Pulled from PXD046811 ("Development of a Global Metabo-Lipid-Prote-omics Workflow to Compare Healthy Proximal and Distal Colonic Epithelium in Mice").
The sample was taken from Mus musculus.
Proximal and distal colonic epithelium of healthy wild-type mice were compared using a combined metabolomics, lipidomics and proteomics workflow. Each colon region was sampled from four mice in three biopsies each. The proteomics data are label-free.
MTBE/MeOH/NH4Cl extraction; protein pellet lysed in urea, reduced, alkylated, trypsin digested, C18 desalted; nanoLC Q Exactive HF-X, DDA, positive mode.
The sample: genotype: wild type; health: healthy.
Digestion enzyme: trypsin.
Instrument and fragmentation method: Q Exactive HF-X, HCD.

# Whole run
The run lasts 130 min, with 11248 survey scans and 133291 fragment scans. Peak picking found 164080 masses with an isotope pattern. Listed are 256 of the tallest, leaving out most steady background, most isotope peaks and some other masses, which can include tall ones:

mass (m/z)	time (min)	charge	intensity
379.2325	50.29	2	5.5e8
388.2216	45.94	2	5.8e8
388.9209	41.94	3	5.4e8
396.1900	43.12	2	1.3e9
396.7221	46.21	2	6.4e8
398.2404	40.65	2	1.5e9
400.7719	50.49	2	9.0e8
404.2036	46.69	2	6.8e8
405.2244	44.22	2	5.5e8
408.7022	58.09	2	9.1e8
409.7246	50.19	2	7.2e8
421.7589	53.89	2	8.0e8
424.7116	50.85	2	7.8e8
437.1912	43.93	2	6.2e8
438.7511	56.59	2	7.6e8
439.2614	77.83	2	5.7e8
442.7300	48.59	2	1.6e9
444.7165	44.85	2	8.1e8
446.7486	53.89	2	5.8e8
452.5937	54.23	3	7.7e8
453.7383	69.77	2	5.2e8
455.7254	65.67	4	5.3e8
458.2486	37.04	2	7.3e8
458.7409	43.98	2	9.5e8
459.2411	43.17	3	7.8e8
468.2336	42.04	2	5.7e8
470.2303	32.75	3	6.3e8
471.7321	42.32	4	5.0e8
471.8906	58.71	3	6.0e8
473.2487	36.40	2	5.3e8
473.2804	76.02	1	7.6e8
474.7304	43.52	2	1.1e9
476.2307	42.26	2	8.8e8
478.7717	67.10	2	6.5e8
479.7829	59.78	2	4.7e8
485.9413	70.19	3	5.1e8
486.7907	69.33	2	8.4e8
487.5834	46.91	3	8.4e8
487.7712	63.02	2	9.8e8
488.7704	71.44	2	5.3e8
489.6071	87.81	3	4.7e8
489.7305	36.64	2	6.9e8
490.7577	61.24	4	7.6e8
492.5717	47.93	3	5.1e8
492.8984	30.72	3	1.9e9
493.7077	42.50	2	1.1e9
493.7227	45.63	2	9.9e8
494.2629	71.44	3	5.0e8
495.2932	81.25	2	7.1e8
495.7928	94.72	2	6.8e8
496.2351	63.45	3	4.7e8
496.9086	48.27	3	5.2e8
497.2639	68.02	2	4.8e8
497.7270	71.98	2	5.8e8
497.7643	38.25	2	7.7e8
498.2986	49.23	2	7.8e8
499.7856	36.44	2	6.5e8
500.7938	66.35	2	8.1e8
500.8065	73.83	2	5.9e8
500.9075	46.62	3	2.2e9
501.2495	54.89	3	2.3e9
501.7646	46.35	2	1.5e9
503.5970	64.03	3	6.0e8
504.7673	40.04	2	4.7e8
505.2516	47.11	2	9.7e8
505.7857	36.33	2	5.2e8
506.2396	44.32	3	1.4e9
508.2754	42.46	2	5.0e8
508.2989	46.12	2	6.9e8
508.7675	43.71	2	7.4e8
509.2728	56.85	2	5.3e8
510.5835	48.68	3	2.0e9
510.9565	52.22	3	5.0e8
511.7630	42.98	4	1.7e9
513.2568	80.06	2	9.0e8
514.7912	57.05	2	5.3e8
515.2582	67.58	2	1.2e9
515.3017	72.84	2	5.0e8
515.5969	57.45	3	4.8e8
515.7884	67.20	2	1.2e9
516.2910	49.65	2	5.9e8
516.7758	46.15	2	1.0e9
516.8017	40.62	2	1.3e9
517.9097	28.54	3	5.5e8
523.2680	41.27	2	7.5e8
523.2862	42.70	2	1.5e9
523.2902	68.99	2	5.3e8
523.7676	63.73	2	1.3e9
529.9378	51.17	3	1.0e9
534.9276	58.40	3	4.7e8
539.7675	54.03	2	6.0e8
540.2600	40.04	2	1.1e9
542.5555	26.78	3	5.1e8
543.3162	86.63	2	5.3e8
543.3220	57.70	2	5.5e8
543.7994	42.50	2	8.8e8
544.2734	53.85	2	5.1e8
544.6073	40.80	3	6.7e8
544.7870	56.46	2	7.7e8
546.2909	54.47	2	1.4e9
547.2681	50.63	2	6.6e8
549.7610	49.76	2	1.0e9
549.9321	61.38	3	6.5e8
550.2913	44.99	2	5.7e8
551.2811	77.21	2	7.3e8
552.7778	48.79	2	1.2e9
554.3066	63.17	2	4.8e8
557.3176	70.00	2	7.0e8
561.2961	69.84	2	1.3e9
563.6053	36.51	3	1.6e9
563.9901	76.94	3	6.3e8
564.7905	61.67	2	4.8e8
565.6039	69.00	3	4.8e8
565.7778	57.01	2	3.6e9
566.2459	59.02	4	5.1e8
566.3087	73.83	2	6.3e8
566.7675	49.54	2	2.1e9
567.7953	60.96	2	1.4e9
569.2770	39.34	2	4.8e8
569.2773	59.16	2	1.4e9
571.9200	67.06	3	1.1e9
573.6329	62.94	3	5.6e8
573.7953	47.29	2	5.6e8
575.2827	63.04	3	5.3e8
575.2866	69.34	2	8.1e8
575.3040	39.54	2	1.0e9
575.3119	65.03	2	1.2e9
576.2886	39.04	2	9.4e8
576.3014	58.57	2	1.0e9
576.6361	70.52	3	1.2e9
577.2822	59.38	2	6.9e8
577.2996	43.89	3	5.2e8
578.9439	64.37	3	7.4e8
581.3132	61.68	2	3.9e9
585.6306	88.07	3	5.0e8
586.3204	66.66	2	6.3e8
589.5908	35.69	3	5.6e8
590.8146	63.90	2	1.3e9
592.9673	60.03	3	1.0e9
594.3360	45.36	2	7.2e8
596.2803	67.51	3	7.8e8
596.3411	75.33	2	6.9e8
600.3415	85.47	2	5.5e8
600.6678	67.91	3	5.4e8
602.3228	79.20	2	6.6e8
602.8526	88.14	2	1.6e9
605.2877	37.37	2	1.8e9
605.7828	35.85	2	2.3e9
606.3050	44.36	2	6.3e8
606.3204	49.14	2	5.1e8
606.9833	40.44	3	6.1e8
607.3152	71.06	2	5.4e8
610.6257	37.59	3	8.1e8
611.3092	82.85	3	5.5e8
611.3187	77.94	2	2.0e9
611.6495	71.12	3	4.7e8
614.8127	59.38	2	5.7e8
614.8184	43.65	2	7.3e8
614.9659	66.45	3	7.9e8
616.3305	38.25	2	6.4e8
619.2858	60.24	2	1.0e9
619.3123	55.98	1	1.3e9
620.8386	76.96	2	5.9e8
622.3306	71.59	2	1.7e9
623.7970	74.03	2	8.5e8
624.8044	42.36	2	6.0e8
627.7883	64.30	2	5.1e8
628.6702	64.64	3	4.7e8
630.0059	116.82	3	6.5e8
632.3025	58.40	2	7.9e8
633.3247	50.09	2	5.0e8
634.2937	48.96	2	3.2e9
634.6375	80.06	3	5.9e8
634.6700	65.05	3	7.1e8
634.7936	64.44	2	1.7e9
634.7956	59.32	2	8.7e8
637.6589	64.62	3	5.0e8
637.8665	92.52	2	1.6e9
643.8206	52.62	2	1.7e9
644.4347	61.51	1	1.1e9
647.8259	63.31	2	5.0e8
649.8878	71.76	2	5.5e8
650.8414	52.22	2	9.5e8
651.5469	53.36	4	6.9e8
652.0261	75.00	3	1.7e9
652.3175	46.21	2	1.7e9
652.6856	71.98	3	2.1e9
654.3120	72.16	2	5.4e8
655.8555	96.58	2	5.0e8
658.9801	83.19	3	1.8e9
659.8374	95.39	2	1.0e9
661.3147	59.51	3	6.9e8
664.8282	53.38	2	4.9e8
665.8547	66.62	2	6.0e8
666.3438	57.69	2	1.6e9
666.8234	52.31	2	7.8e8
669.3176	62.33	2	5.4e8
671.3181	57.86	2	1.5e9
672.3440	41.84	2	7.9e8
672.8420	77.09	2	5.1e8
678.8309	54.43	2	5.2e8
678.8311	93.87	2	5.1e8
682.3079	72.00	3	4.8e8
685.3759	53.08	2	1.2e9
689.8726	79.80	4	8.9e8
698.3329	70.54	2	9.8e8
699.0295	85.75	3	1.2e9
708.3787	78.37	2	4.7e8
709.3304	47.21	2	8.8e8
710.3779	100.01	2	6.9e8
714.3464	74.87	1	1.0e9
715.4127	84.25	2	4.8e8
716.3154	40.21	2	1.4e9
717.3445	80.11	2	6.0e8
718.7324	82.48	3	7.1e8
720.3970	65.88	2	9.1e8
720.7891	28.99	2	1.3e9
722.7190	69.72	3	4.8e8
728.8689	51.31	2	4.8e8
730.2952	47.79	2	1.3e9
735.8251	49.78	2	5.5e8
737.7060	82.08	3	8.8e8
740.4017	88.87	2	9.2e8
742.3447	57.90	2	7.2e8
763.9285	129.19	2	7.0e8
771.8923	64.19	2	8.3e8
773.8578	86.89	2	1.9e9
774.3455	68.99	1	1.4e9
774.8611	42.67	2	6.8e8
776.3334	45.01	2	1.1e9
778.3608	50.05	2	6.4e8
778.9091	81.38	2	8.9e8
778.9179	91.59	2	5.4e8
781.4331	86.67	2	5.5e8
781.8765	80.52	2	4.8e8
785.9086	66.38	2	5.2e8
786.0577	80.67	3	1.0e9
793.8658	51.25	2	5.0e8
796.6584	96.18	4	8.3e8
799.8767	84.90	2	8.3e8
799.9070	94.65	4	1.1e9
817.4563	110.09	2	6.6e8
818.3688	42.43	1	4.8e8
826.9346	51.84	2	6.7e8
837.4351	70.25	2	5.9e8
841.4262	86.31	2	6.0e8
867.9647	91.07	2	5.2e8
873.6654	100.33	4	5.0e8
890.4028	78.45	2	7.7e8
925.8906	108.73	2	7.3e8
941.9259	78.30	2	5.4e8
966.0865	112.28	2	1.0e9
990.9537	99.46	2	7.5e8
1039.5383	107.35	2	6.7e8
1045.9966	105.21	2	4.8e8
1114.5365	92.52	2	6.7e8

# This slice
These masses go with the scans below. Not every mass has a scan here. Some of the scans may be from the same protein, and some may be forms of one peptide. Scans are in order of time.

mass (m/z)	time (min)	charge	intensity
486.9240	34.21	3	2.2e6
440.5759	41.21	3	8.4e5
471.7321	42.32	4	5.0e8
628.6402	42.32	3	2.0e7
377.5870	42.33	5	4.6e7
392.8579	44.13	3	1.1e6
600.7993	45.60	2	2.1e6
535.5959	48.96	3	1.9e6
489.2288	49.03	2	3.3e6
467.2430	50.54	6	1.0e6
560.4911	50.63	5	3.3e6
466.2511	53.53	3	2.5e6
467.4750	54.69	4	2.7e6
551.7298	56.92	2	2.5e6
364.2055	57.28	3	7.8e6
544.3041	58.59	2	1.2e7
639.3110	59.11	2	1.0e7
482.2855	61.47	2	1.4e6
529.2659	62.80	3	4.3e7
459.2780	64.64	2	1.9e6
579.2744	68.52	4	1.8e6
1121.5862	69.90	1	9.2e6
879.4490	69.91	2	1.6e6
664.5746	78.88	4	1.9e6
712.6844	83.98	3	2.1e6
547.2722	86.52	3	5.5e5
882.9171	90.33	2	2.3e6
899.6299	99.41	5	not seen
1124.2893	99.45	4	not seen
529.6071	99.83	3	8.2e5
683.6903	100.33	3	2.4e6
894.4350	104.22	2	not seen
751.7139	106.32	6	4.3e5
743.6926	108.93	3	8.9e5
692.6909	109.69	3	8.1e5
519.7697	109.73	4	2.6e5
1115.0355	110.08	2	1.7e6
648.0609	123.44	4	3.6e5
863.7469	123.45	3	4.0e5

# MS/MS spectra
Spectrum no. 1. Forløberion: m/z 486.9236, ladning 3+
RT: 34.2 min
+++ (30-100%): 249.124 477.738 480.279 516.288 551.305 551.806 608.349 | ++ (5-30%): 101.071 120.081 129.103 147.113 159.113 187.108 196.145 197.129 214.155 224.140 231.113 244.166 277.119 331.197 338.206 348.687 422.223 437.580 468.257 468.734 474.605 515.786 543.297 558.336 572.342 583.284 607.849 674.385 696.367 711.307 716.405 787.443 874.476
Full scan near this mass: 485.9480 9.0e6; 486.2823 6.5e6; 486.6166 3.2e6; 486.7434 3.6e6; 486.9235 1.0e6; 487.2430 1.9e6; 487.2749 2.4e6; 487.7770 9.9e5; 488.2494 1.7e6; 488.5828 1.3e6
Assigned peaks: 147.113 y1 +K; 674.385 y5; 515.786 y8++ +RAE; 607.849 y10++ +AL; 129.103 y1-H2O
Interpretation: EDALRAEEELRK
ID confidence: highly likely, 90%
Alternatives: none found
Further peaks fit a co-eluting peptide: EFIDHSPK [z=2] - 244.166 y2; 277.119 b2; 331.197 y3; 468.257 y4; 583.284 y5; 696.367 y6

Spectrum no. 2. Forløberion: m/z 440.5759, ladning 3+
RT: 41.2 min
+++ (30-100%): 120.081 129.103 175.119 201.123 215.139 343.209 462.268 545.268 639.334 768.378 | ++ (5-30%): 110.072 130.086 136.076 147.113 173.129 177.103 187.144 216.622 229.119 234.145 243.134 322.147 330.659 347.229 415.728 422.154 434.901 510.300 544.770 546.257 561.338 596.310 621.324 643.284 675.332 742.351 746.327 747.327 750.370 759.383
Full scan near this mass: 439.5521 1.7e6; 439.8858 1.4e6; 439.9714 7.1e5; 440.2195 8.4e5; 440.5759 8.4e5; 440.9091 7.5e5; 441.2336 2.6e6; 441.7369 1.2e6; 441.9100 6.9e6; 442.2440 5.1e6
Assigned peaks: 175.119 y1 +R; 462.268 y4 +SSI; 561.338 y5 +V; 596.310 y10++; 330.659 b5++; 759.383 b6 +V; 643.284 b5-NH3; 322.147 b5-NH3++; 742.351 b6-NH3; 434.901 precursor-NH3+++
Interpretation: KMREDVVSSIR
ID confidence: almost certain, 99%
Alternatives: none found

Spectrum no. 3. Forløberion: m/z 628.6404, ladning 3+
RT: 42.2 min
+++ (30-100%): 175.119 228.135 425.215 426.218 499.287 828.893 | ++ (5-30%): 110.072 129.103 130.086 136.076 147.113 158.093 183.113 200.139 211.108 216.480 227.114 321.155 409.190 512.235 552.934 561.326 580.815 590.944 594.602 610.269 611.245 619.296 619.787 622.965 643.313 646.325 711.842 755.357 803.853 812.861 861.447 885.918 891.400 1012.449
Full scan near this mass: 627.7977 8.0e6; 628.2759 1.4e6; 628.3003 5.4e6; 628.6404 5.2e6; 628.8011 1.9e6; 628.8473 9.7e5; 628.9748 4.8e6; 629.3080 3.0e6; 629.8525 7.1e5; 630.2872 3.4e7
Assigned peaks: 147.113 y1 +K; 561.326 y5; 861.447 y7 +YH; 643.313 y11++; 711.842 y12++ +H; 755.357 y13++ +S; 828.893 y14++ +F; 552.934 y14+++; 885.918 y15++ +N; 590.944 y15+++; 228.135 b2 +LN; 512.235 b9++; 812.861 b14++; 129.103 y1-H2O; 130.086 y1-NH3; 211.108 b2-NH3; 803.853 b14-H2O++; 200.139 a2; 622.965 precursor-NH3+++; 110.072 H immonium; 136.076 Y immonium
Interpretation: LNFSHGTHEYHAETIK
ID confidence: almost certain, 99%
Alternatives: none found

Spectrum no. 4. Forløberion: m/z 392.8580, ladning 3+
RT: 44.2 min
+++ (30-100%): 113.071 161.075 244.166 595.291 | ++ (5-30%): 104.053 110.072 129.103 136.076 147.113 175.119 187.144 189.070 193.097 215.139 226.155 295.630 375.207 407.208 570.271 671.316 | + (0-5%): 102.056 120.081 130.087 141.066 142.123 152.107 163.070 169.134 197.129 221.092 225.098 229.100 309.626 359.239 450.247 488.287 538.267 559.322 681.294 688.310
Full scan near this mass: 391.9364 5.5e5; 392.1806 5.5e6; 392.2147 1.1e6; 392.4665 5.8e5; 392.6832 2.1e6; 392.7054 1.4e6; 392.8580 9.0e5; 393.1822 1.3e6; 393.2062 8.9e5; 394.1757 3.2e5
Assigned peaks: 175.119 y1 +R; 359.239 y3 +AL; 488.287 y4 +E; 559.322 y5 +A; 309.626 b5++; 229.100 a2; 102.056 E immonium; 110.072 H immonium
Interpretation: C[Pyro-carbamidomethyl]LHSHAEALR
ID confidence: less likely, 35%
Alternatives: AATQNTQSMPK (less likely, 5%)
More than one sequence is compatible with the scan.

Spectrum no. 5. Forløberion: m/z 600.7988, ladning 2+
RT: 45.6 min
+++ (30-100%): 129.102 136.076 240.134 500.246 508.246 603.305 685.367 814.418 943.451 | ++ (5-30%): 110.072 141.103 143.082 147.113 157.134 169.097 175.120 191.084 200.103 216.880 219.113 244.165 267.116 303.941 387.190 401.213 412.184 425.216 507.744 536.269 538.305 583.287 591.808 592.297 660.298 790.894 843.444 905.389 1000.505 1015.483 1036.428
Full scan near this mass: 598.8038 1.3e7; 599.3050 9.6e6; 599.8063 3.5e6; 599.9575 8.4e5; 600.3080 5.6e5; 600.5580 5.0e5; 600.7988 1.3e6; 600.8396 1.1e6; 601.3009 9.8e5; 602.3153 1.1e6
Assigned peaks: 175.120 y1 +R; 425.216 y3 +YS; 538.305 y4 +I; 685.367 y5 +F; 814.418 y6 +E; 943.451 y7 +E; 536.269 y8++ +K; 387.190 b3 +EKE; 240.134 b2-H2O; 592.297 precursor-NH3++; 136.076 Y immonium
Interpretation: EKEEFIYSR
ID confidence: almost certain, 99%
Alternatives: none found

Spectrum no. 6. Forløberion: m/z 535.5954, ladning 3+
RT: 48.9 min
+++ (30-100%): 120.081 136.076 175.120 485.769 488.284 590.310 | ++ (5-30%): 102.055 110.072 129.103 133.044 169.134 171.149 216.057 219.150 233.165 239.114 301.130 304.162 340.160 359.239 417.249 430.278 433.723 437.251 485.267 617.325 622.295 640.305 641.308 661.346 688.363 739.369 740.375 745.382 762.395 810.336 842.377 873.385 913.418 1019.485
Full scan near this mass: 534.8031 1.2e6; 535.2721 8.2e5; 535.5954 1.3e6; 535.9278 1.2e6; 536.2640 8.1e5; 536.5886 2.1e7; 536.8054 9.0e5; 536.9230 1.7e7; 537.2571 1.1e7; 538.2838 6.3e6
Assigned peaks: 175.120 y1 +R; 359.239 y3 +AI; 430.278 y4 +A; 590.310 y5 +C[Carbamidomethyl]; 661.346 y6 +A; 762.395 y7 +T; 1019.485 y9 +PC[Carbamidomethyl]; 219.150 a2; 340.160 internal-THT; 110.072 H immonium; 120.081 F immonium; 133.044 C(cam) immonium
Interpretation: FVTHTPC[Carbamidomethyl]TAC[Carbamidomethyl]AAIR
ID confidence: almost certain, 99%
Alternatives: none found

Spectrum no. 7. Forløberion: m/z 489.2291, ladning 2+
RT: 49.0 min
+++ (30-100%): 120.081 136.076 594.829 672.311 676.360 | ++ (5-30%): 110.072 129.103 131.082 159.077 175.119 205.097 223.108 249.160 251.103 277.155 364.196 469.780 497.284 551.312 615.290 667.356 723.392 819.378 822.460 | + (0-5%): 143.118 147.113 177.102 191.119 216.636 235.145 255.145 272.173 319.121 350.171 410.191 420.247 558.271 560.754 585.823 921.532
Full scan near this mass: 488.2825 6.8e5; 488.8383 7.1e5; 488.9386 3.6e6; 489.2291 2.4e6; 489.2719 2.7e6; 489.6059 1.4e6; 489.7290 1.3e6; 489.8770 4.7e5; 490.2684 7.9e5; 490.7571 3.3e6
Assigned peaks: 175.119 y1 +R; 558.271 y4 +GYY; 615.290 y5 +G; 672.311 y6 +G; 819.378 y7 +F; 410.191 y7++; 159.077 b2 +SA; 131.082 a2; 177.102 internal-FG-CO; 205.097 internal-FG; 120.081 F immonium; 136.076 Y immonium
Interpretation: SAFGGGYYR
ID confidence: almost certain, 99%
Alternatives: none found

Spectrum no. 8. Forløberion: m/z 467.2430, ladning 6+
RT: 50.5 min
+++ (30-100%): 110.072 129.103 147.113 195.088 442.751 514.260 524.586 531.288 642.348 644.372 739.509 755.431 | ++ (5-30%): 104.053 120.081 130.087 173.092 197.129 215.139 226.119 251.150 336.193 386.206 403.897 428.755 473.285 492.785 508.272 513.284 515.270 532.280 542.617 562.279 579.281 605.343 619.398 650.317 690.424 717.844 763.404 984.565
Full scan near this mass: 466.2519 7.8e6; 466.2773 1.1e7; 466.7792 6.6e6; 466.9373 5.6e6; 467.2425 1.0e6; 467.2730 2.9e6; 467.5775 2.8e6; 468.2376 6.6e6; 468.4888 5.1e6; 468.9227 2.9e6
Assigned peaks: 147.113 y1 +K; 717.844 y12++; 524.586 y13+++ +H; 562.279 y14+++ +I; 386.206 b7++; 442.751 b8++ +L; 508.272 b9++ +M; 129.103 y1-H2O; 130.087 y1-NH3; 763.404 y7-NH3; 605.343 b11-H2O++; 104.053 M immonium; 110.072 H immonium
Interpretation: SKTSNRPLMVIHHLDEC[Carbamidomethyl]PHSQALK
ID confidence: highly likely, 90%
Alternatives: none found

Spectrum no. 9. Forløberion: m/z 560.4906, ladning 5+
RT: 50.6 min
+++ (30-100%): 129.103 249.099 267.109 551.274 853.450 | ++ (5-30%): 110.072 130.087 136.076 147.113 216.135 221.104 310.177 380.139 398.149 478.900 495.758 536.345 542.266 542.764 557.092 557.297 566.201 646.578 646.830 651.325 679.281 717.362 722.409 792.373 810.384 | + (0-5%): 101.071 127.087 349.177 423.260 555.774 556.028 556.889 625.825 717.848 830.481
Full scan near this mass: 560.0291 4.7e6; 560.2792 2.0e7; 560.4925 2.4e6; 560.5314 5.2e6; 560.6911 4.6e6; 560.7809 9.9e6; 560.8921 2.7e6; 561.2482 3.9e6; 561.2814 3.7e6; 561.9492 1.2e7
Assigned peaks: 147.113 y1 +K; 717.848 y12++; 478.900 y12+++; 216.135 b2 +SK; 129.103 y1-H2O; 130.087 y1-NH3; 556.889 precursor-H2O^5; 557.092 precursor-NH3^5; 101.071 Q immonium; 110.072 H immonium; 557.297 precursor-NH3^5 M+1
Interpretation: SKTSNRPLMVIHHLDEC[Carbamidomethyl]PHSQALK
ID confidence: about even, 60%
Alternatives: none found

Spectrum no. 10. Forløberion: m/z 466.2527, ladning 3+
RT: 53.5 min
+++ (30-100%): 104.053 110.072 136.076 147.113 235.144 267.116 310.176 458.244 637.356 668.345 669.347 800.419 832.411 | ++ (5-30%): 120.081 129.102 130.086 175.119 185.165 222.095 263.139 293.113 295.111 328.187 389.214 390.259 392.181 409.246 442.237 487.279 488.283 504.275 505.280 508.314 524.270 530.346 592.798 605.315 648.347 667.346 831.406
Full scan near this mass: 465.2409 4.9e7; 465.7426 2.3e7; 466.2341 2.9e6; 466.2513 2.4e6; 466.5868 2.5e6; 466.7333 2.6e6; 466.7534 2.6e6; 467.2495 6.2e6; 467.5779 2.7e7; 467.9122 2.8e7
Assigned peaks: 147.113 y1 +K; 310.176 y2 +Y; 524.270 y8++; 592.798 y9++ +H; 487.279 b4; 129.102 y1-H2O; 130.086 y1-NH3; 185.165 a2; 104.053 M immonium; 110.072 H immonium; 136.076 Y immonium
Interpretation: LVHHILQDMYK
ID confidence: almost certain, 99%
Alternatives: none found

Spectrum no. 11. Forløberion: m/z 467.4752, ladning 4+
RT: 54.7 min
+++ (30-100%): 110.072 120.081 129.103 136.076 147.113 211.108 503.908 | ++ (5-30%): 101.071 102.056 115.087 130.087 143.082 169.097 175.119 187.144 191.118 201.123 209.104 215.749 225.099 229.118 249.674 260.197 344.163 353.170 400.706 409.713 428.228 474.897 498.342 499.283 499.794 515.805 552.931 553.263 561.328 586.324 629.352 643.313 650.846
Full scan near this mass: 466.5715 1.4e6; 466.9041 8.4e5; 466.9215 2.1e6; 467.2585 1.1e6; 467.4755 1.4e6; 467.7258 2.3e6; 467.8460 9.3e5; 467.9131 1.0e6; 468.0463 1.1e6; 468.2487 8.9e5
Assigned peaks: 147.113 y1 +K; 260.197 y2 +I; 561.328 y5 +AET; 643.313 y11++; 474.897 y12+++ +H; 503.908 y13+++ +S; 552.931 y14+++ +F; 211.108 b2 +LN[Ammonia-loss]; 129.103 y1-H2O; 130.087 y1-NH3; 209.104 internal-HA; 225.099 internal-SH; 102.056 E immonium; 110.072 H immonium; 120.081 F immonium; 136.076 Y immonium; 553.263 y14+++ M+1
Interpretation: LN[Ammonia-loss]FSHGTHEYHAETIK
ID confidence: about even, 40%
Alternatives: none found

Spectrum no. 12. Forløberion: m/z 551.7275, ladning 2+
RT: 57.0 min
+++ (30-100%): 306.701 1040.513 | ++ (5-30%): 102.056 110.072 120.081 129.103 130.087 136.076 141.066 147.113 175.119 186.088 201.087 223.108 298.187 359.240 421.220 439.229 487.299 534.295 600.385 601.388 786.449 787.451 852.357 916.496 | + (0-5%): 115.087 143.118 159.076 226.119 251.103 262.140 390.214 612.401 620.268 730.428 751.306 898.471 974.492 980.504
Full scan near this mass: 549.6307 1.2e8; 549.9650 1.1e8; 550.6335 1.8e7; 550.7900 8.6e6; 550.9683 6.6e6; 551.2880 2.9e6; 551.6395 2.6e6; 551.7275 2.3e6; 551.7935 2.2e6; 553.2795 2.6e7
Assigned peaks: 147.113 y1 +K; 390.214 y3 +GW; 620.268 y5 +DD; 751.306 y6 +M; 852.357 y7 +T; 251.103 b2 +SY; 129.103 y1-H2O; 130.087 y1-NH3; 223.108 a2; 136.076 Y immonium
Interpretation: SYTMDDGWK
ID confidence: almost certain, 99%
Alternatives: none found
Further peaks fit a co-eluting peptide: GGAEGELQALR [z=2] - 175.119 y1; 186.088 b3; 359.240 y3; 487.299 y4; 600.385 y5; 786.449 y7

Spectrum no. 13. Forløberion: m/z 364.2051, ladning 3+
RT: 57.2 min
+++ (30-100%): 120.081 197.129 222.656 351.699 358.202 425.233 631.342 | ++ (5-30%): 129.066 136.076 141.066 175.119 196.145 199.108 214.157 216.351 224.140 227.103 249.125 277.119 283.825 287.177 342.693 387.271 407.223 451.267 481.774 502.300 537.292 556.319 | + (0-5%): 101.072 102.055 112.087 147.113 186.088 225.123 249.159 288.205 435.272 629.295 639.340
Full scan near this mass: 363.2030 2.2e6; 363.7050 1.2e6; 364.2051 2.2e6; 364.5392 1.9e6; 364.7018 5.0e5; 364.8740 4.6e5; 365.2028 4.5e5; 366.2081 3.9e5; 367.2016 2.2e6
Assigned peaks: 175.119 y1 +R; 222.656 y3++ +LR; 287.177 y4++ +E; 351.699 y5++ +E; 425.233 y6++ +F; 283.825 y6+++; 481.774 y7++ +L; 556.319 y4-NH3; 342.693 y5-H2O++; 224.140 b2-H2O; 225.123 b2-NH3; 629.295 b5-H2O; 101.072 a1; 214.157 a2; 358.202 precursor-H2O+++; 249.125 internal-FE-CO; 277.119 internal-FE; 102.055 E immonium; 112.087 R-NH3 immonium; 120.081 F immonium
Interpretation: QLFEELRR
ID confidence: almost certain, 99%
Alternatives: none found

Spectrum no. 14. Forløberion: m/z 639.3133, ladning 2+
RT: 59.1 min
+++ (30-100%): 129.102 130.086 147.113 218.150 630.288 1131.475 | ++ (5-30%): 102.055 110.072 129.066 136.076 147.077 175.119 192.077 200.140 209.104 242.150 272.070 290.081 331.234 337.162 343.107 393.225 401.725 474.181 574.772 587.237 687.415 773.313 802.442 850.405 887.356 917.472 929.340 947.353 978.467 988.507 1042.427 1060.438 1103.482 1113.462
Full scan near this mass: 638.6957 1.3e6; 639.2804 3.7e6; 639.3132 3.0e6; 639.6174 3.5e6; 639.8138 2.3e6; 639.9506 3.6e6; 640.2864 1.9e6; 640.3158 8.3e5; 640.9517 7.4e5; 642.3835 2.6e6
Assigned peaks: 175.119 y1 +R; 393.225 y3 +AF; 850.405 y7; 978.467 y8 +Q; 102.055 E immonium
Interpretation: ADLQNDEVAFR
ID confidence: more likely than not, 75%
Alternatives: none found

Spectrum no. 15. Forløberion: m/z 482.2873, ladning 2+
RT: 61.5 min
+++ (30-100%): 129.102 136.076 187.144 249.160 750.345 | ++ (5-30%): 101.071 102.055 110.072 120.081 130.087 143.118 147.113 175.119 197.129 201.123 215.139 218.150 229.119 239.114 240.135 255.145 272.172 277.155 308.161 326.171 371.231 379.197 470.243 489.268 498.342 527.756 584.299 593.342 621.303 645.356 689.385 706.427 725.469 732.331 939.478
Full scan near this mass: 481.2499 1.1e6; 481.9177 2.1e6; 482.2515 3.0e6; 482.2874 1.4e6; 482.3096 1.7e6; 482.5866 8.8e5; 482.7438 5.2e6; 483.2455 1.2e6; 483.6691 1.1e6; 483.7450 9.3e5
Assigned peaks: 175.119 y1 +R; 593.342 y5; 706.427 y6 +L; 371.231 b3 +EKL; 689.385 y6-NH3; 240.135 b2-H2O; 102.055 a1; 120.081 F immonium
Interpretation: EKLSAIFR
ID confidence: about even, 60%
Alternatives: EKLSALFR (less likely, 25%)
Leucine and isoleucine cannot be told apart here.

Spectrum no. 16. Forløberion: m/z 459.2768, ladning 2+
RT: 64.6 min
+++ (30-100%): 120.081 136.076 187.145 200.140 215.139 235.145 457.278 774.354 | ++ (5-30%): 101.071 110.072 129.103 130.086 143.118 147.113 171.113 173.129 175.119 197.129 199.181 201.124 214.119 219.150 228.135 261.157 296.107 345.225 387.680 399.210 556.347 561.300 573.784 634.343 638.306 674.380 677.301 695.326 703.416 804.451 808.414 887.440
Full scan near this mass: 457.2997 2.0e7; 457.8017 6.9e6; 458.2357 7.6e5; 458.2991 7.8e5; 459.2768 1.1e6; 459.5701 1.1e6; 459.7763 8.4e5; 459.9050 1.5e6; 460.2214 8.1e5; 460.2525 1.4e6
Assigned peaks: 147.113 y1 +K; 261.157 y2 +N; 457.278 y4 +PV; 556.347 y5 +V; 703.416 y6 +F; 215.139 b2 +TL; 129.103 y1-H2O; 130.086 y1-NH3; 197.129 b2-H2O; 187.145 a2; 120.081 F immonium
Interpretation: TLFVPVNK
ID confidence: almost certain, 99%
Alternatives: none found

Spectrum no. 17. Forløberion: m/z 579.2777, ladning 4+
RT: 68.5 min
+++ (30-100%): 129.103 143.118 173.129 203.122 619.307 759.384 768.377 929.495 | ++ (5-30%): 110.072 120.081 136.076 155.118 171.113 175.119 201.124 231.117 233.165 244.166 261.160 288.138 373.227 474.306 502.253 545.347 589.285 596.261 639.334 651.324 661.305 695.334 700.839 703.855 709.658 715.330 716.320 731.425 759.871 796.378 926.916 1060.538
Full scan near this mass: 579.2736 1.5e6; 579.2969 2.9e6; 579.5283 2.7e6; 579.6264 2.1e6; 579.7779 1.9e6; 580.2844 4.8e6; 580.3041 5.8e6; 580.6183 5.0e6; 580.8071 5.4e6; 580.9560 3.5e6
Assigned peaks: 175.119 y1 +R; 596.261 y5; 695.334 y6 +V; 796.378 y7 +T; 926.916 y15++; 715.330 y17+++ +YK; 171.113 b2 +AV; 716.320 y12-NH3++; 589.285 b10-H2O++; 143.118 a2; 110.072 H immonium; 120.081 F immonium; 136.076 Y immonium
Interpretation: AVYKEFQQSNWHTVGC[Carbamidomethyl]GFR
ID confidence: highly likely, 90%
Alternatives: none found

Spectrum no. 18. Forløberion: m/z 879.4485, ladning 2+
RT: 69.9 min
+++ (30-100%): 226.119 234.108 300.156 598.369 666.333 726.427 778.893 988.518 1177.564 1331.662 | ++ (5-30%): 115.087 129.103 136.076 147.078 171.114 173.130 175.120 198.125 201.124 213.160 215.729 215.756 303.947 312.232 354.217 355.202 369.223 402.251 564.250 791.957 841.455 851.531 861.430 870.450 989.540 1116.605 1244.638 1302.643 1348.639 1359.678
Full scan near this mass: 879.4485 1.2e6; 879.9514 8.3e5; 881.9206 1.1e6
Assigned peaks: 175.120 y1 +R; 402.251 y3 +QV; 598.369 y5 +PV; 726.427 y7 +GA; 841.455 y8 +D; 988.518 y9 +F; 1244.638 y11 +QQ; 1359.678 y12 +D; 171.114 b2 +AV; 300.156 b3 +E; 870.450 precursor-H2O++; 226.119 internal-GAP
Interpretation: AVEVDQQFDGAPVQVR
ID confidence: almost certain, 99%
Alternatives: none found

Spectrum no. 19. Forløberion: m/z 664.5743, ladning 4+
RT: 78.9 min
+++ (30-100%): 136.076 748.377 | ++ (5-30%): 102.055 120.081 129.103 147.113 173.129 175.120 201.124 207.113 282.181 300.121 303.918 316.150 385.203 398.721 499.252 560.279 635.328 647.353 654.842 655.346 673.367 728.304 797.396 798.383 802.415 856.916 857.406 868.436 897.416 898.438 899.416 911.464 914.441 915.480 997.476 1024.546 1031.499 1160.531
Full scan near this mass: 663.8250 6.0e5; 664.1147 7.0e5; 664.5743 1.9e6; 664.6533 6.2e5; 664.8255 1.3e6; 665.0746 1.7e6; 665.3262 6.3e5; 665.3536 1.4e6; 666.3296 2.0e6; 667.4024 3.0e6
Assigned peaks: 147.113 y1 +K; 635.328 y5; 798.383 y6 +Y; 911.464 y7 +L; 1024.546 y8 +L; 748.377 y13++; 499.252 y13+++; 797.396 b6; 868.436 b7 +A; 1031.499 b8 +Y; 1160.531 b9 +E; 129.103 y1-H2O; 300.121 internal-PSD; 102.055 E immonium; 136.076 Y immonium
Interpretation: YSNRLYAYEPSDTALLYDNMKK
ID confidence: highly likely, 90%
Alternatives: none found

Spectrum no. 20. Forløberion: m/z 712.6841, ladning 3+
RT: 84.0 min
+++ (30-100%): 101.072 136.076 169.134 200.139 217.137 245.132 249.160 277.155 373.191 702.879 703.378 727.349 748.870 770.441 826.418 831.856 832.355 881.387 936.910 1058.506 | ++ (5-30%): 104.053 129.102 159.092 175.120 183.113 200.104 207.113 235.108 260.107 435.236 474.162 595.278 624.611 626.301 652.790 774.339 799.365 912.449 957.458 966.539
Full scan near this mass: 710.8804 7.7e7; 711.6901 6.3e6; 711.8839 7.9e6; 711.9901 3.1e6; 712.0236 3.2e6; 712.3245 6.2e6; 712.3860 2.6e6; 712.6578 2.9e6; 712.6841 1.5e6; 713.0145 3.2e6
Assigned peaks: 799.365 y6; 912.449 y7 +L; 748.870 y13++; 277.155 b2 +LY; 129.102 y1-H2O; 249.160 a2; 104.053 M immonium; 136.076 Y immonium
Interpretation: LYAYEPSDTALLYDN[Deamidated]MKK
ID confidence: about even, 50%
Alternatives: none found

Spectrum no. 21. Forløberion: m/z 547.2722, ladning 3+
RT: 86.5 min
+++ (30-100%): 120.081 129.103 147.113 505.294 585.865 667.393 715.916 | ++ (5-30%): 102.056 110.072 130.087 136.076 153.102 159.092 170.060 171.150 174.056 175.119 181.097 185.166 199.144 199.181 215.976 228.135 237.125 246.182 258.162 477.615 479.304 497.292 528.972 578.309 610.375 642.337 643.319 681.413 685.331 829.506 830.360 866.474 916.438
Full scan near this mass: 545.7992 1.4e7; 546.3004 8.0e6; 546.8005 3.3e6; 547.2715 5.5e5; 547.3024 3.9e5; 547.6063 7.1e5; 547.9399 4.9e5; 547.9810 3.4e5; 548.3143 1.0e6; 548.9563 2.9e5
Assigned peaks: 147.113 y1 +K; 830.360 y7; 497.292 b4; 610.375 b5 +L; 681.413 b6 +A; 129.103 y1-H2O; 130.087 y1-NH3; 102.056 E immonium; 110.072 H immonium; 120.081 F immonium
Interpretation: HLVFLAESC[Carbamidomethyl]ASFMK
ID confidence: highly likely, 90%
Alternatives: none found

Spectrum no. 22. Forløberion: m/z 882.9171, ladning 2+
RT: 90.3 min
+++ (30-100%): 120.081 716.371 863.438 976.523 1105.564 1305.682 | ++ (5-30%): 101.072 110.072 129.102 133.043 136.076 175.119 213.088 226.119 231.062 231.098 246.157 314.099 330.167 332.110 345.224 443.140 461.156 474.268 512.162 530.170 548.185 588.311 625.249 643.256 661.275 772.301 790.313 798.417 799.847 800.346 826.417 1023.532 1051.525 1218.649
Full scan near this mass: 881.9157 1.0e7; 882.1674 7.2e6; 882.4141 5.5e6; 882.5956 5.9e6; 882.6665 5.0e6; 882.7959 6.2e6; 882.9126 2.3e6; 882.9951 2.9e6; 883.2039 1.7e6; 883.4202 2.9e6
Assigned peaks: none
Interpretation: unknown

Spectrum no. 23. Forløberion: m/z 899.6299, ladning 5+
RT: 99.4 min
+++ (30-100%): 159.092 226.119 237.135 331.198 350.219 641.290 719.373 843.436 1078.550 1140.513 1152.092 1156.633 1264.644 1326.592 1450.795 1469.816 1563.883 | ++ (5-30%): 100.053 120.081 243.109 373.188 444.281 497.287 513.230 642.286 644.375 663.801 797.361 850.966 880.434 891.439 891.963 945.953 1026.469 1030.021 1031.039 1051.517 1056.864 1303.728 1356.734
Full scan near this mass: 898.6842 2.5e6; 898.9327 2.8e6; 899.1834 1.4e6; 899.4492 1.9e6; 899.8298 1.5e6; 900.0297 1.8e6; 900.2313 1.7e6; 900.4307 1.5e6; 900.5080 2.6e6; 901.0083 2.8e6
Assigned peaks: 1030.021 y17++; 1078.550 y18++ +P; 719.373 y18+++; 1152.092 y19++ +F; 1264.644 y21++ +PQ; 843.436 y21+++; 1056.864 y27+++; 797.361 b7; 1026.469 b9 +TQ; 1140.513 b10 +N; 1326.592 b11 +W; 663.801 b11++; 880.434 y14-H2O++; 226.119 internal-QP; 243.109 internal-QN; 373.188 internal-PQF; 513.230 internal-PDSVN; 641.290 internal-PDSVNQ; 120.081 F immonium; 159.092 W immonium
Interpretation: HSGLC[Carbamidomethyl]LETQNWPDSVNQPQFPPALLRPGEEYNHTTWFK
ID confidence: about even, 60%
Alternatives: none found
Further peaks fit a co-eluting peptide: VHIFFQDGLVTVIPSK [z=2] - 237.135 b2; 331.198 y3; 350.219 b3; 444.281 y4; 497.287 b4; 1303.728 y12; 1356.734 b12; 1450.795 y13; 1469.816 b13; 1563.883 y14

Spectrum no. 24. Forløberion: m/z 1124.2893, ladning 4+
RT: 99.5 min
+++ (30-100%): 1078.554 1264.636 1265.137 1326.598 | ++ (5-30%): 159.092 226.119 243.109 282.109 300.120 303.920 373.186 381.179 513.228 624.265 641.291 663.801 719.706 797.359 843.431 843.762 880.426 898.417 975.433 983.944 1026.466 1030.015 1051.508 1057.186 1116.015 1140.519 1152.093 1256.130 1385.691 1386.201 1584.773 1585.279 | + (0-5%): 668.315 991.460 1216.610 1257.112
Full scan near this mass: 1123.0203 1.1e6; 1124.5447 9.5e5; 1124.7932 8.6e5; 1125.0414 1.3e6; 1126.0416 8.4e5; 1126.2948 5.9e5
Assigned peaks: 1030.015 y17++; 1078.554 y18++ +P; 1152.093 y19++ +F; 1264.636 y21++ +PQ; 843.431 y21+++; 1385.691 y23++ +NQ; 1584.773 y27++; 668.315 b6; 797.359 b7 +E; 898.417 b8 +T; 1026.466 b9 +Q; 1140.519 b10 +N; 1326.598 b11 +W; 663.801 b11++; 983.944 b17++; 880.426 y14-H2O++; 1256.130 y21-NH3++; 975.433 b17-NH3++; 226.119 internal-QP; 243.109 internal-QN; 282.109 internal-PDS-H2O; 300.120 internal-PDS; 373.186 internal-PQF; 513.228 internal-PDSVN; 641.291 internal-PDSVNQ; 159.092 W immonium; 843.762 y21+++ M+1; 1265.137 y21++ M+1; 1386.201 y23++ M+1; 1585.279 y27++ M+1
Interpretation: HSGLC[Carbamidomethyl]LETQNWPDSVNQPQFPPALLRPGEEYNHTTWFK
ID confidence: highly likely, 90%
Alternatives: none found

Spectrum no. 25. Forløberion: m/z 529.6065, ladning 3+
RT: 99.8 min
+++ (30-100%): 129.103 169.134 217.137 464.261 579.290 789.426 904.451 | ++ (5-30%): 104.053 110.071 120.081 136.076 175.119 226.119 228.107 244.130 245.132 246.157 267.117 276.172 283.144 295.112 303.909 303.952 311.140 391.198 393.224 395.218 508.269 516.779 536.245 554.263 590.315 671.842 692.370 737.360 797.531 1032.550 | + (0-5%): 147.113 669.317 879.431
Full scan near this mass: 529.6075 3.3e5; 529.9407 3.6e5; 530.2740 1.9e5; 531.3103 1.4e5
Assigned peaks: 175.119 y1 +R; 246.157 y2 +A; 393.224 y3 +F; 464.261 y4 +A; 579.290 y5 +D; 692.370 y6 +L; 789.426 y7 +P; 395.218 y7++; 904.451 y8 +D; 1032.550 y9 +K; 516.779 y9++; 590.315 y10++ +F; 671.842 y11++ +Y; 737.360 y12++ +M; 245.132 b2 +LM; 508.269 y9-NH3++; 217.137 a2; 244.130 internal-KD; 267.117 internal-MY-CO; 276.172 internal-FK; 283.144 internal-YF-CO; 295.112 internal-MY; 311.140 internal-YF; 391.198 internal-FKD; 554.263 internal-YFKD; 104.053 M immonium; 120.081 F immonium; 136.076 Y immonium
Interpretation: LMYFKDPLDAFAR
ID confidence: almost certain, 99%
Alternatives: none found

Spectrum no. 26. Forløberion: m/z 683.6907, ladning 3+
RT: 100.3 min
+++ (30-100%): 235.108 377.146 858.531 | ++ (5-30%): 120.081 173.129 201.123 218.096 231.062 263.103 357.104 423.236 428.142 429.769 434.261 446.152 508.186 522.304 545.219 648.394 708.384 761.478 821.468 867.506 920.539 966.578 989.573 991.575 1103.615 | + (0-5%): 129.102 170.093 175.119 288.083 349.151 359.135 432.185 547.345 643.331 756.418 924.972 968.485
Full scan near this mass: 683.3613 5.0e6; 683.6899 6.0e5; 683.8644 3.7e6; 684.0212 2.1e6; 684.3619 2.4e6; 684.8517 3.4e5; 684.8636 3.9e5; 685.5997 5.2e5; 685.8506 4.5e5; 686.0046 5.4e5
Assigned peaks: 867.506 y8; 434.261 y8++; 966.578 y9 +V; 924.972 y16++; 968.485 y17++ +S; 201.123 b2 +IS; 129.102 y1-H2O; 173.129 a2; 120.081 F immonium
Interpretation: ISFEEFC[Carbamidomethyl]AVVGGLDIHKK
ID confidence: about even, 60%
Alternatives: none found
Further peaks fit a co-eluting peptide: DDGSAVIWVTFR [z=2] - 175.119 y1; 231.062 b2; 288.083 b3; 423.236 y3; 446.152 b5; 522.304 y4; 545.219 b6; 708.384 y5; 821.468 y6; 920.539 y7; 991.575 y8

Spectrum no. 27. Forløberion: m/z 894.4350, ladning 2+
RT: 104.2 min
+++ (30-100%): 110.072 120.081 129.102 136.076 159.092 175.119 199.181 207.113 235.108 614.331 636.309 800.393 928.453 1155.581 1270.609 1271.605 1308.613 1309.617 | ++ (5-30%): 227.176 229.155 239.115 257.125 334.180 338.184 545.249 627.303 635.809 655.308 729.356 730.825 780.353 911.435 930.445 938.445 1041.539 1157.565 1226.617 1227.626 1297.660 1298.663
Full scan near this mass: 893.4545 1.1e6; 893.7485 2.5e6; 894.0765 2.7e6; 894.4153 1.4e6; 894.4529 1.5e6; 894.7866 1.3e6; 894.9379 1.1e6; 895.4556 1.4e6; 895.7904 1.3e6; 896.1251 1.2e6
Assigned peaks: none
Interpretation: no confident match

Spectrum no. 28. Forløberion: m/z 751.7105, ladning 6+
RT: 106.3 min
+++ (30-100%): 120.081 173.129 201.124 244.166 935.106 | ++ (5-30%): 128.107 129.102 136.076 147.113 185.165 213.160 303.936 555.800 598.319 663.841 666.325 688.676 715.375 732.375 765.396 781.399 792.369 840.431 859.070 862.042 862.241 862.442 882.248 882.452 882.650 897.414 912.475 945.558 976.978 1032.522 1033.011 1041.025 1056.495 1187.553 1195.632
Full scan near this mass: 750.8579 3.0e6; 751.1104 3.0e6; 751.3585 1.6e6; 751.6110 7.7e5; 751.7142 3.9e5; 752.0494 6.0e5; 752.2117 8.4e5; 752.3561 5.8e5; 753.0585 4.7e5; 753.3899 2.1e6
Assigned peaks: 147.113 y1 +K; 1195.632 y11; 598.319 y11++; 912.475 y16++; 976.978 y17++ +E; 1041.025 y18++ +Q; 201.124 b2 +VT; 129.102 y1-H2O; 173.129 a2; 120.081 F immonium; 136.076 Y immonium
Interpretation: VTGEDPYPHKFHVDISLTQFIQEYSHLQPGDHLTDVTLK
ID confidence: about even, 60%
Alternatives: none found

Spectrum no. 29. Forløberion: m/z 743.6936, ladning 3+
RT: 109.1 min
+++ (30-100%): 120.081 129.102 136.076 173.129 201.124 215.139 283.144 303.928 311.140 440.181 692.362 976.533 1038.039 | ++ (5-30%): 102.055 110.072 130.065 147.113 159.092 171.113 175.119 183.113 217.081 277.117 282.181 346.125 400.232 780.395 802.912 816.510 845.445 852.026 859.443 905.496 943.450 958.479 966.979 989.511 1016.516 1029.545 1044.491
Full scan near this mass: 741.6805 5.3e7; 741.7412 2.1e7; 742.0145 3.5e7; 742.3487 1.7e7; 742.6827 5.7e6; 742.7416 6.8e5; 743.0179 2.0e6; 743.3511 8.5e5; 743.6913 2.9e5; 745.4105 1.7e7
Assigned peaks: 175.119 y1 +R; 780.395 y6; 943.450 y7 +Y; 1044.491 y8 +T; 102.055 E immonium; 136.076 Y immonium; 159.092 W immonium
Interpretation: GWGDQLIWTQTYEEALYR
ID confidence: about even, 60%
Alternatives: none found

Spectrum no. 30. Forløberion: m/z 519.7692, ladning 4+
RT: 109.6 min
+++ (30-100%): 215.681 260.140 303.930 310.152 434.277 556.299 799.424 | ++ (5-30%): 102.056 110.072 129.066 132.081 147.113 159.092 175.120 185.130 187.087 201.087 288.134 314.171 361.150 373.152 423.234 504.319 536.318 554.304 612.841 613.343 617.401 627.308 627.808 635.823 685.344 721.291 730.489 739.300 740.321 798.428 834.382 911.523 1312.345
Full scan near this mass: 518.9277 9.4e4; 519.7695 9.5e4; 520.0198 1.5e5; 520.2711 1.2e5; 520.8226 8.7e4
Assigned peaks: 175.120 y1 +R; 554.304 y4 +HLE; 685.344 y5 +M; 798.428 y6 +L; 556.299 y9++ +AEL; 612.841 y10++ +L; 739.300 b6; 721.291 b6-H2O; 361.150 b6-H2O++; 102.056 a1; 314.171 internal-LAE; 110.072 H immonium; 613.343 y10++ M+1
Interpretation: EQHSQELLAELLMHLER
ID confidence: almost certain, 99%
Alternatives: none found

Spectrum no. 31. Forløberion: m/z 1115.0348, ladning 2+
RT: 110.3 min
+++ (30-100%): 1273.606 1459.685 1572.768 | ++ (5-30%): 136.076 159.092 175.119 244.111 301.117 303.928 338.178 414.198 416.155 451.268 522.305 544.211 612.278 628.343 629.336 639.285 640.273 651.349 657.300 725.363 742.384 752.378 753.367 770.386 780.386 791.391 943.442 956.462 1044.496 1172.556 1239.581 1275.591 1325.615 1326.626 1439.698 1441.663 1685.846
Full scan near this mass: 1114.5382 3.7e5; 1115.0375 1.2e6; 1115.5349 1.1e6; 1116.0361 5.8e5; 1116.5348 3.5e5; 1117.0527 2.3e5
Assigned peaks: 175.119 y1 +R; 338.178 y2 +Y; 451.268 y3 +L; 522.305 y4 +A; 651.349 y5 +E; 780.386 y6 +E; 943.442 y7 +Y; 1044.496 y8 +T; 1172.556 y9 +Q; 1273.606 y10 +T; 1459.685 y11 +W; 1572.768 y12 +I; 1685.846 y13 +L; 244.111 b2 +GW; 416.155 b4 +GD; 544.211 b5 +Q; 657.300 b6 +L; 770.386 b7 +I; 956.462 b8 +W; 1441.663 y11-H2O; 639.285 b6-H2O; 640.273 b6-NH3; 752.378 b7-H2O; 753.367 b7-NH3; 742.384 a7; 414.198 internal-GDQL; 136.076 Y immonium; 159.092 W immonium
Interpretation: GWGDQLIWTQTYEEALYR
ID confidence: almost certain, 99%
Alternatives: none found

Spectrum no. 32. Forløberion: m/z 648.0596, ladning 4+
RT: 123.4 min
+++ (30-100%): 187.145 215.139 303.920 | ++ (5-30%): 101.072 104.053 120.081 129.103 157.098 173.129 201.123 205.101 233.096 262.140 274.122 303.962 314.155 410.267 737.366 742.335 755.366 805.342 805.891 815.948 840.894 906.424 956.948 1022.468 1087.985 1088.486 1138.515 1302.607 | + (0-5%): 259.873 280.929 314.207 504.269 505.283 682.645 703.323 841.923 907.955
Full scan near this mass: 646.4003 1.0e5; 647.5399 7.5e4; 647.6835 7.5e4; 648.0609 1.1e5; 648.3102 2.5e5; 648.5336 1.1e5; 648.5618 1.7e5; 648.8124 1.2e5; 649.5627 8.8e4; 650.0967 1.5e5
Assigned peaks: 262.140 y2 +DK; 504.269 y4 +LE; 755.366 y6 +NH; 1302.607 y11; 840.894 y15++; 906.424 y16++ +M; 956.948 y17++ +T; 1022.468 y18++ +M; 1087.985 y19++ +M; 1138.515 y20++ +T; 215.139 b2 +TL; 314.207 b3 +V; 129.103 y1-H2O; 737.366 y6-H2O; 187.145 a2; 173.129 internal-VT-CO; 201.123 internal-VT; 205.101 internal-TM-CO; 233.096 internal-TM; 104.053 M immonium; 1088.486 y19++ M+1
Interpretation: TLVTMMTMAGHLSESLMNHLEDK
ID confidence: almost certain, 99%
Alternatives: none found

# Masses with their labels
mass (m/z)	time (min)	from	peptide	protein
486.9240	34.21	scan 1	EDALRAEEELRK	Pld1
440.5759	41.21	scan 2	KMREDVVSSIR	Tomm5
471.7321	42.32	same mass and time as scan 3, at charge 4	LNFSHGTHEYHAETIK	Pkm
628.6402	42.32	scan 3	LNFSHGTHEYHAETIK	Pkm
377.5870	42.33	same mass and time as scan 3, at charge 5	LNFSHGTHEYHAETIK	Pkm
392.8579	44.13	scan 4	C[Pyro-carbamidomethyl]LHSHAEALR (only a guess)	Stab1, if the peptide is right
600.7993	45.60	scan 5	EKEEFIYSR	Coa8
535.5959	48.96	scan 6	FVTHTPC[Carbamidomethyl]TAC[Carbamidomethyl]AAIR	Stab1
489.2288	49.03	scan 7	SAFGGGYYR	Dnajc19
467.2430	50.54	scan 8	SKTSNRPLMVIHHLDEC[Carbamidomethyl]PHSQALK	Agr2
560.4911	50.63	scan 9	SKTSNRPLMVIHHLDEC[Carbamidomethyl]PHSQALK (uncertain)	Agr2, if the peptide is right
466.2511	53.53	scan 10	LVHHILQDMYK	Thumpd1
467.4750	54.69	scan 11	LN[Ammonia-loss]FSHGTHEYHAETIK (only a guess)	Pkm, if the peptide is right
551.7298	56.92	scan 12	SYTMDDGWK	Lmo7
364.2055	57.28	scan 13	QLFEELRR	Pkm (or a close relative)
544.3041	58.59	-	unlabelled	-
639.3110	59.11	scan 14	ADLQNDEVAFR (uncertain)	Rps3a, if the peptide is right
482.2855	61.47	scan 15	EKLSAIFR (I or L uncertain)	Pak1 (or a close relative)
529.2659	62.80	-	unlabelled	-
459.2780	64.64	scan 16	TLFVPVNK	Stab1
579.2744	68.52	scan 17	AVYKEFQQSNWHTVGC[Carbamidomethyl]GFR	Mat2b
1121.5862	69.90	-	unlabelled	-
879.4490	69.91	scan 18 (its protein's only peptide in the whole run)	AVEVDQQFDGAPVQVR	Avil (rests on one peptide)
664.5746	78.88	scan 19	YSNRLYAYEPSDTALLYDNMKK	Agr2
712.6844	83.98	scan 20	LYAYEPSDTALLYDN[Deamidated]MKK (uncertain)	Agr2, if the peptide is right
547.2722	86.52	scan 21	HLVFLAESC[Carbamidomethyl]ASFMK	Tbrg4
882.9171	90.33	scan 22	unlabelled	-
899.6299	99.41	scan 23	HSGLC[Carbamidomethyl]LETQNWPDSVNQPQFPPALLRPGEEYNHTTWFK (uncertain)	Galm, if the peptide is right
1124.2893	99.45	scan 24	HSGLC[Carbamidomethyl]LETQNWPDSVNQPQFPPALLRPGEEYNHTTWFK	Galm
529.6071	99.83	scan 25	LMYFKDPLDAFAR	Adap1
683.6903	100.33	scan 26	ISFEEFC[Carbamidomethyl]AVVGGLDIHKK (uncertain)	Ppp3r1, if the peptide is right
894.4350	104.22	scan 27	unlabelled	-
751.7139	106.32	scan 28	VTGEDPYPHKFHVDISLTQFIQEYSHLQPGDHLTDVTLK (uncertain)	Kars1, if the peptide is right
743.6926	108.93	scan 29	GWGDQLIWTQTYEEALYR (uncertain)	Agr2, if the peptide is right
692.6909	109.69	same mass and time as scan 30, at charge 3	EQHSQELLAELLMHLER	Tbrg4
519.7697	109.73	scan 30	EQHSQELLAELLMHLER	Tbrg4
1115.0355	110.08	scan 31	GWGDQLIWTQTYEEALYR	Agr2
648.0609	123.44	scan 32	TLVTMMTMAGHLSESLMNHLEDK	Tbrg4
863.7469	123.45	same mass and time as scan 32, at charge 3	TLVTMMTMAGHLSESLMNHLEDK	Tbrg4

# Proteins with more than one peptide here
- Scans 3 and 13: 2 peptides of Pyruvate kinase PKM (Pkm, P52480). These scans cover residues 74-89 and 393-400 of its 531 residues. 1 of the peptides could also come from a close relative. Scan 11 may belong here too.
- Scans 6 and 16: 2 peptides of Stabilin-1 (Stab1, Q8R4Y4). These scans cover residues 39-52 and 2367-2374 of its 2571 residues. Scan 4 may belong here too.
- Scans 8, 19 and 31: 3 peptides of Anterior gradient protein 2 homolog (Agr2, O88312). These scans cover residues 47-88 and 145-166 of its 175 residues. Scans 9, 20 and 29 may belong here too.
- Scans 21, 30 and 32: 3 peptides of FAST kinase domain-containing protein 4 (Tbrg4, Q91YM4). These scans cover residues 181-211 and 221-243 of its 630 residues.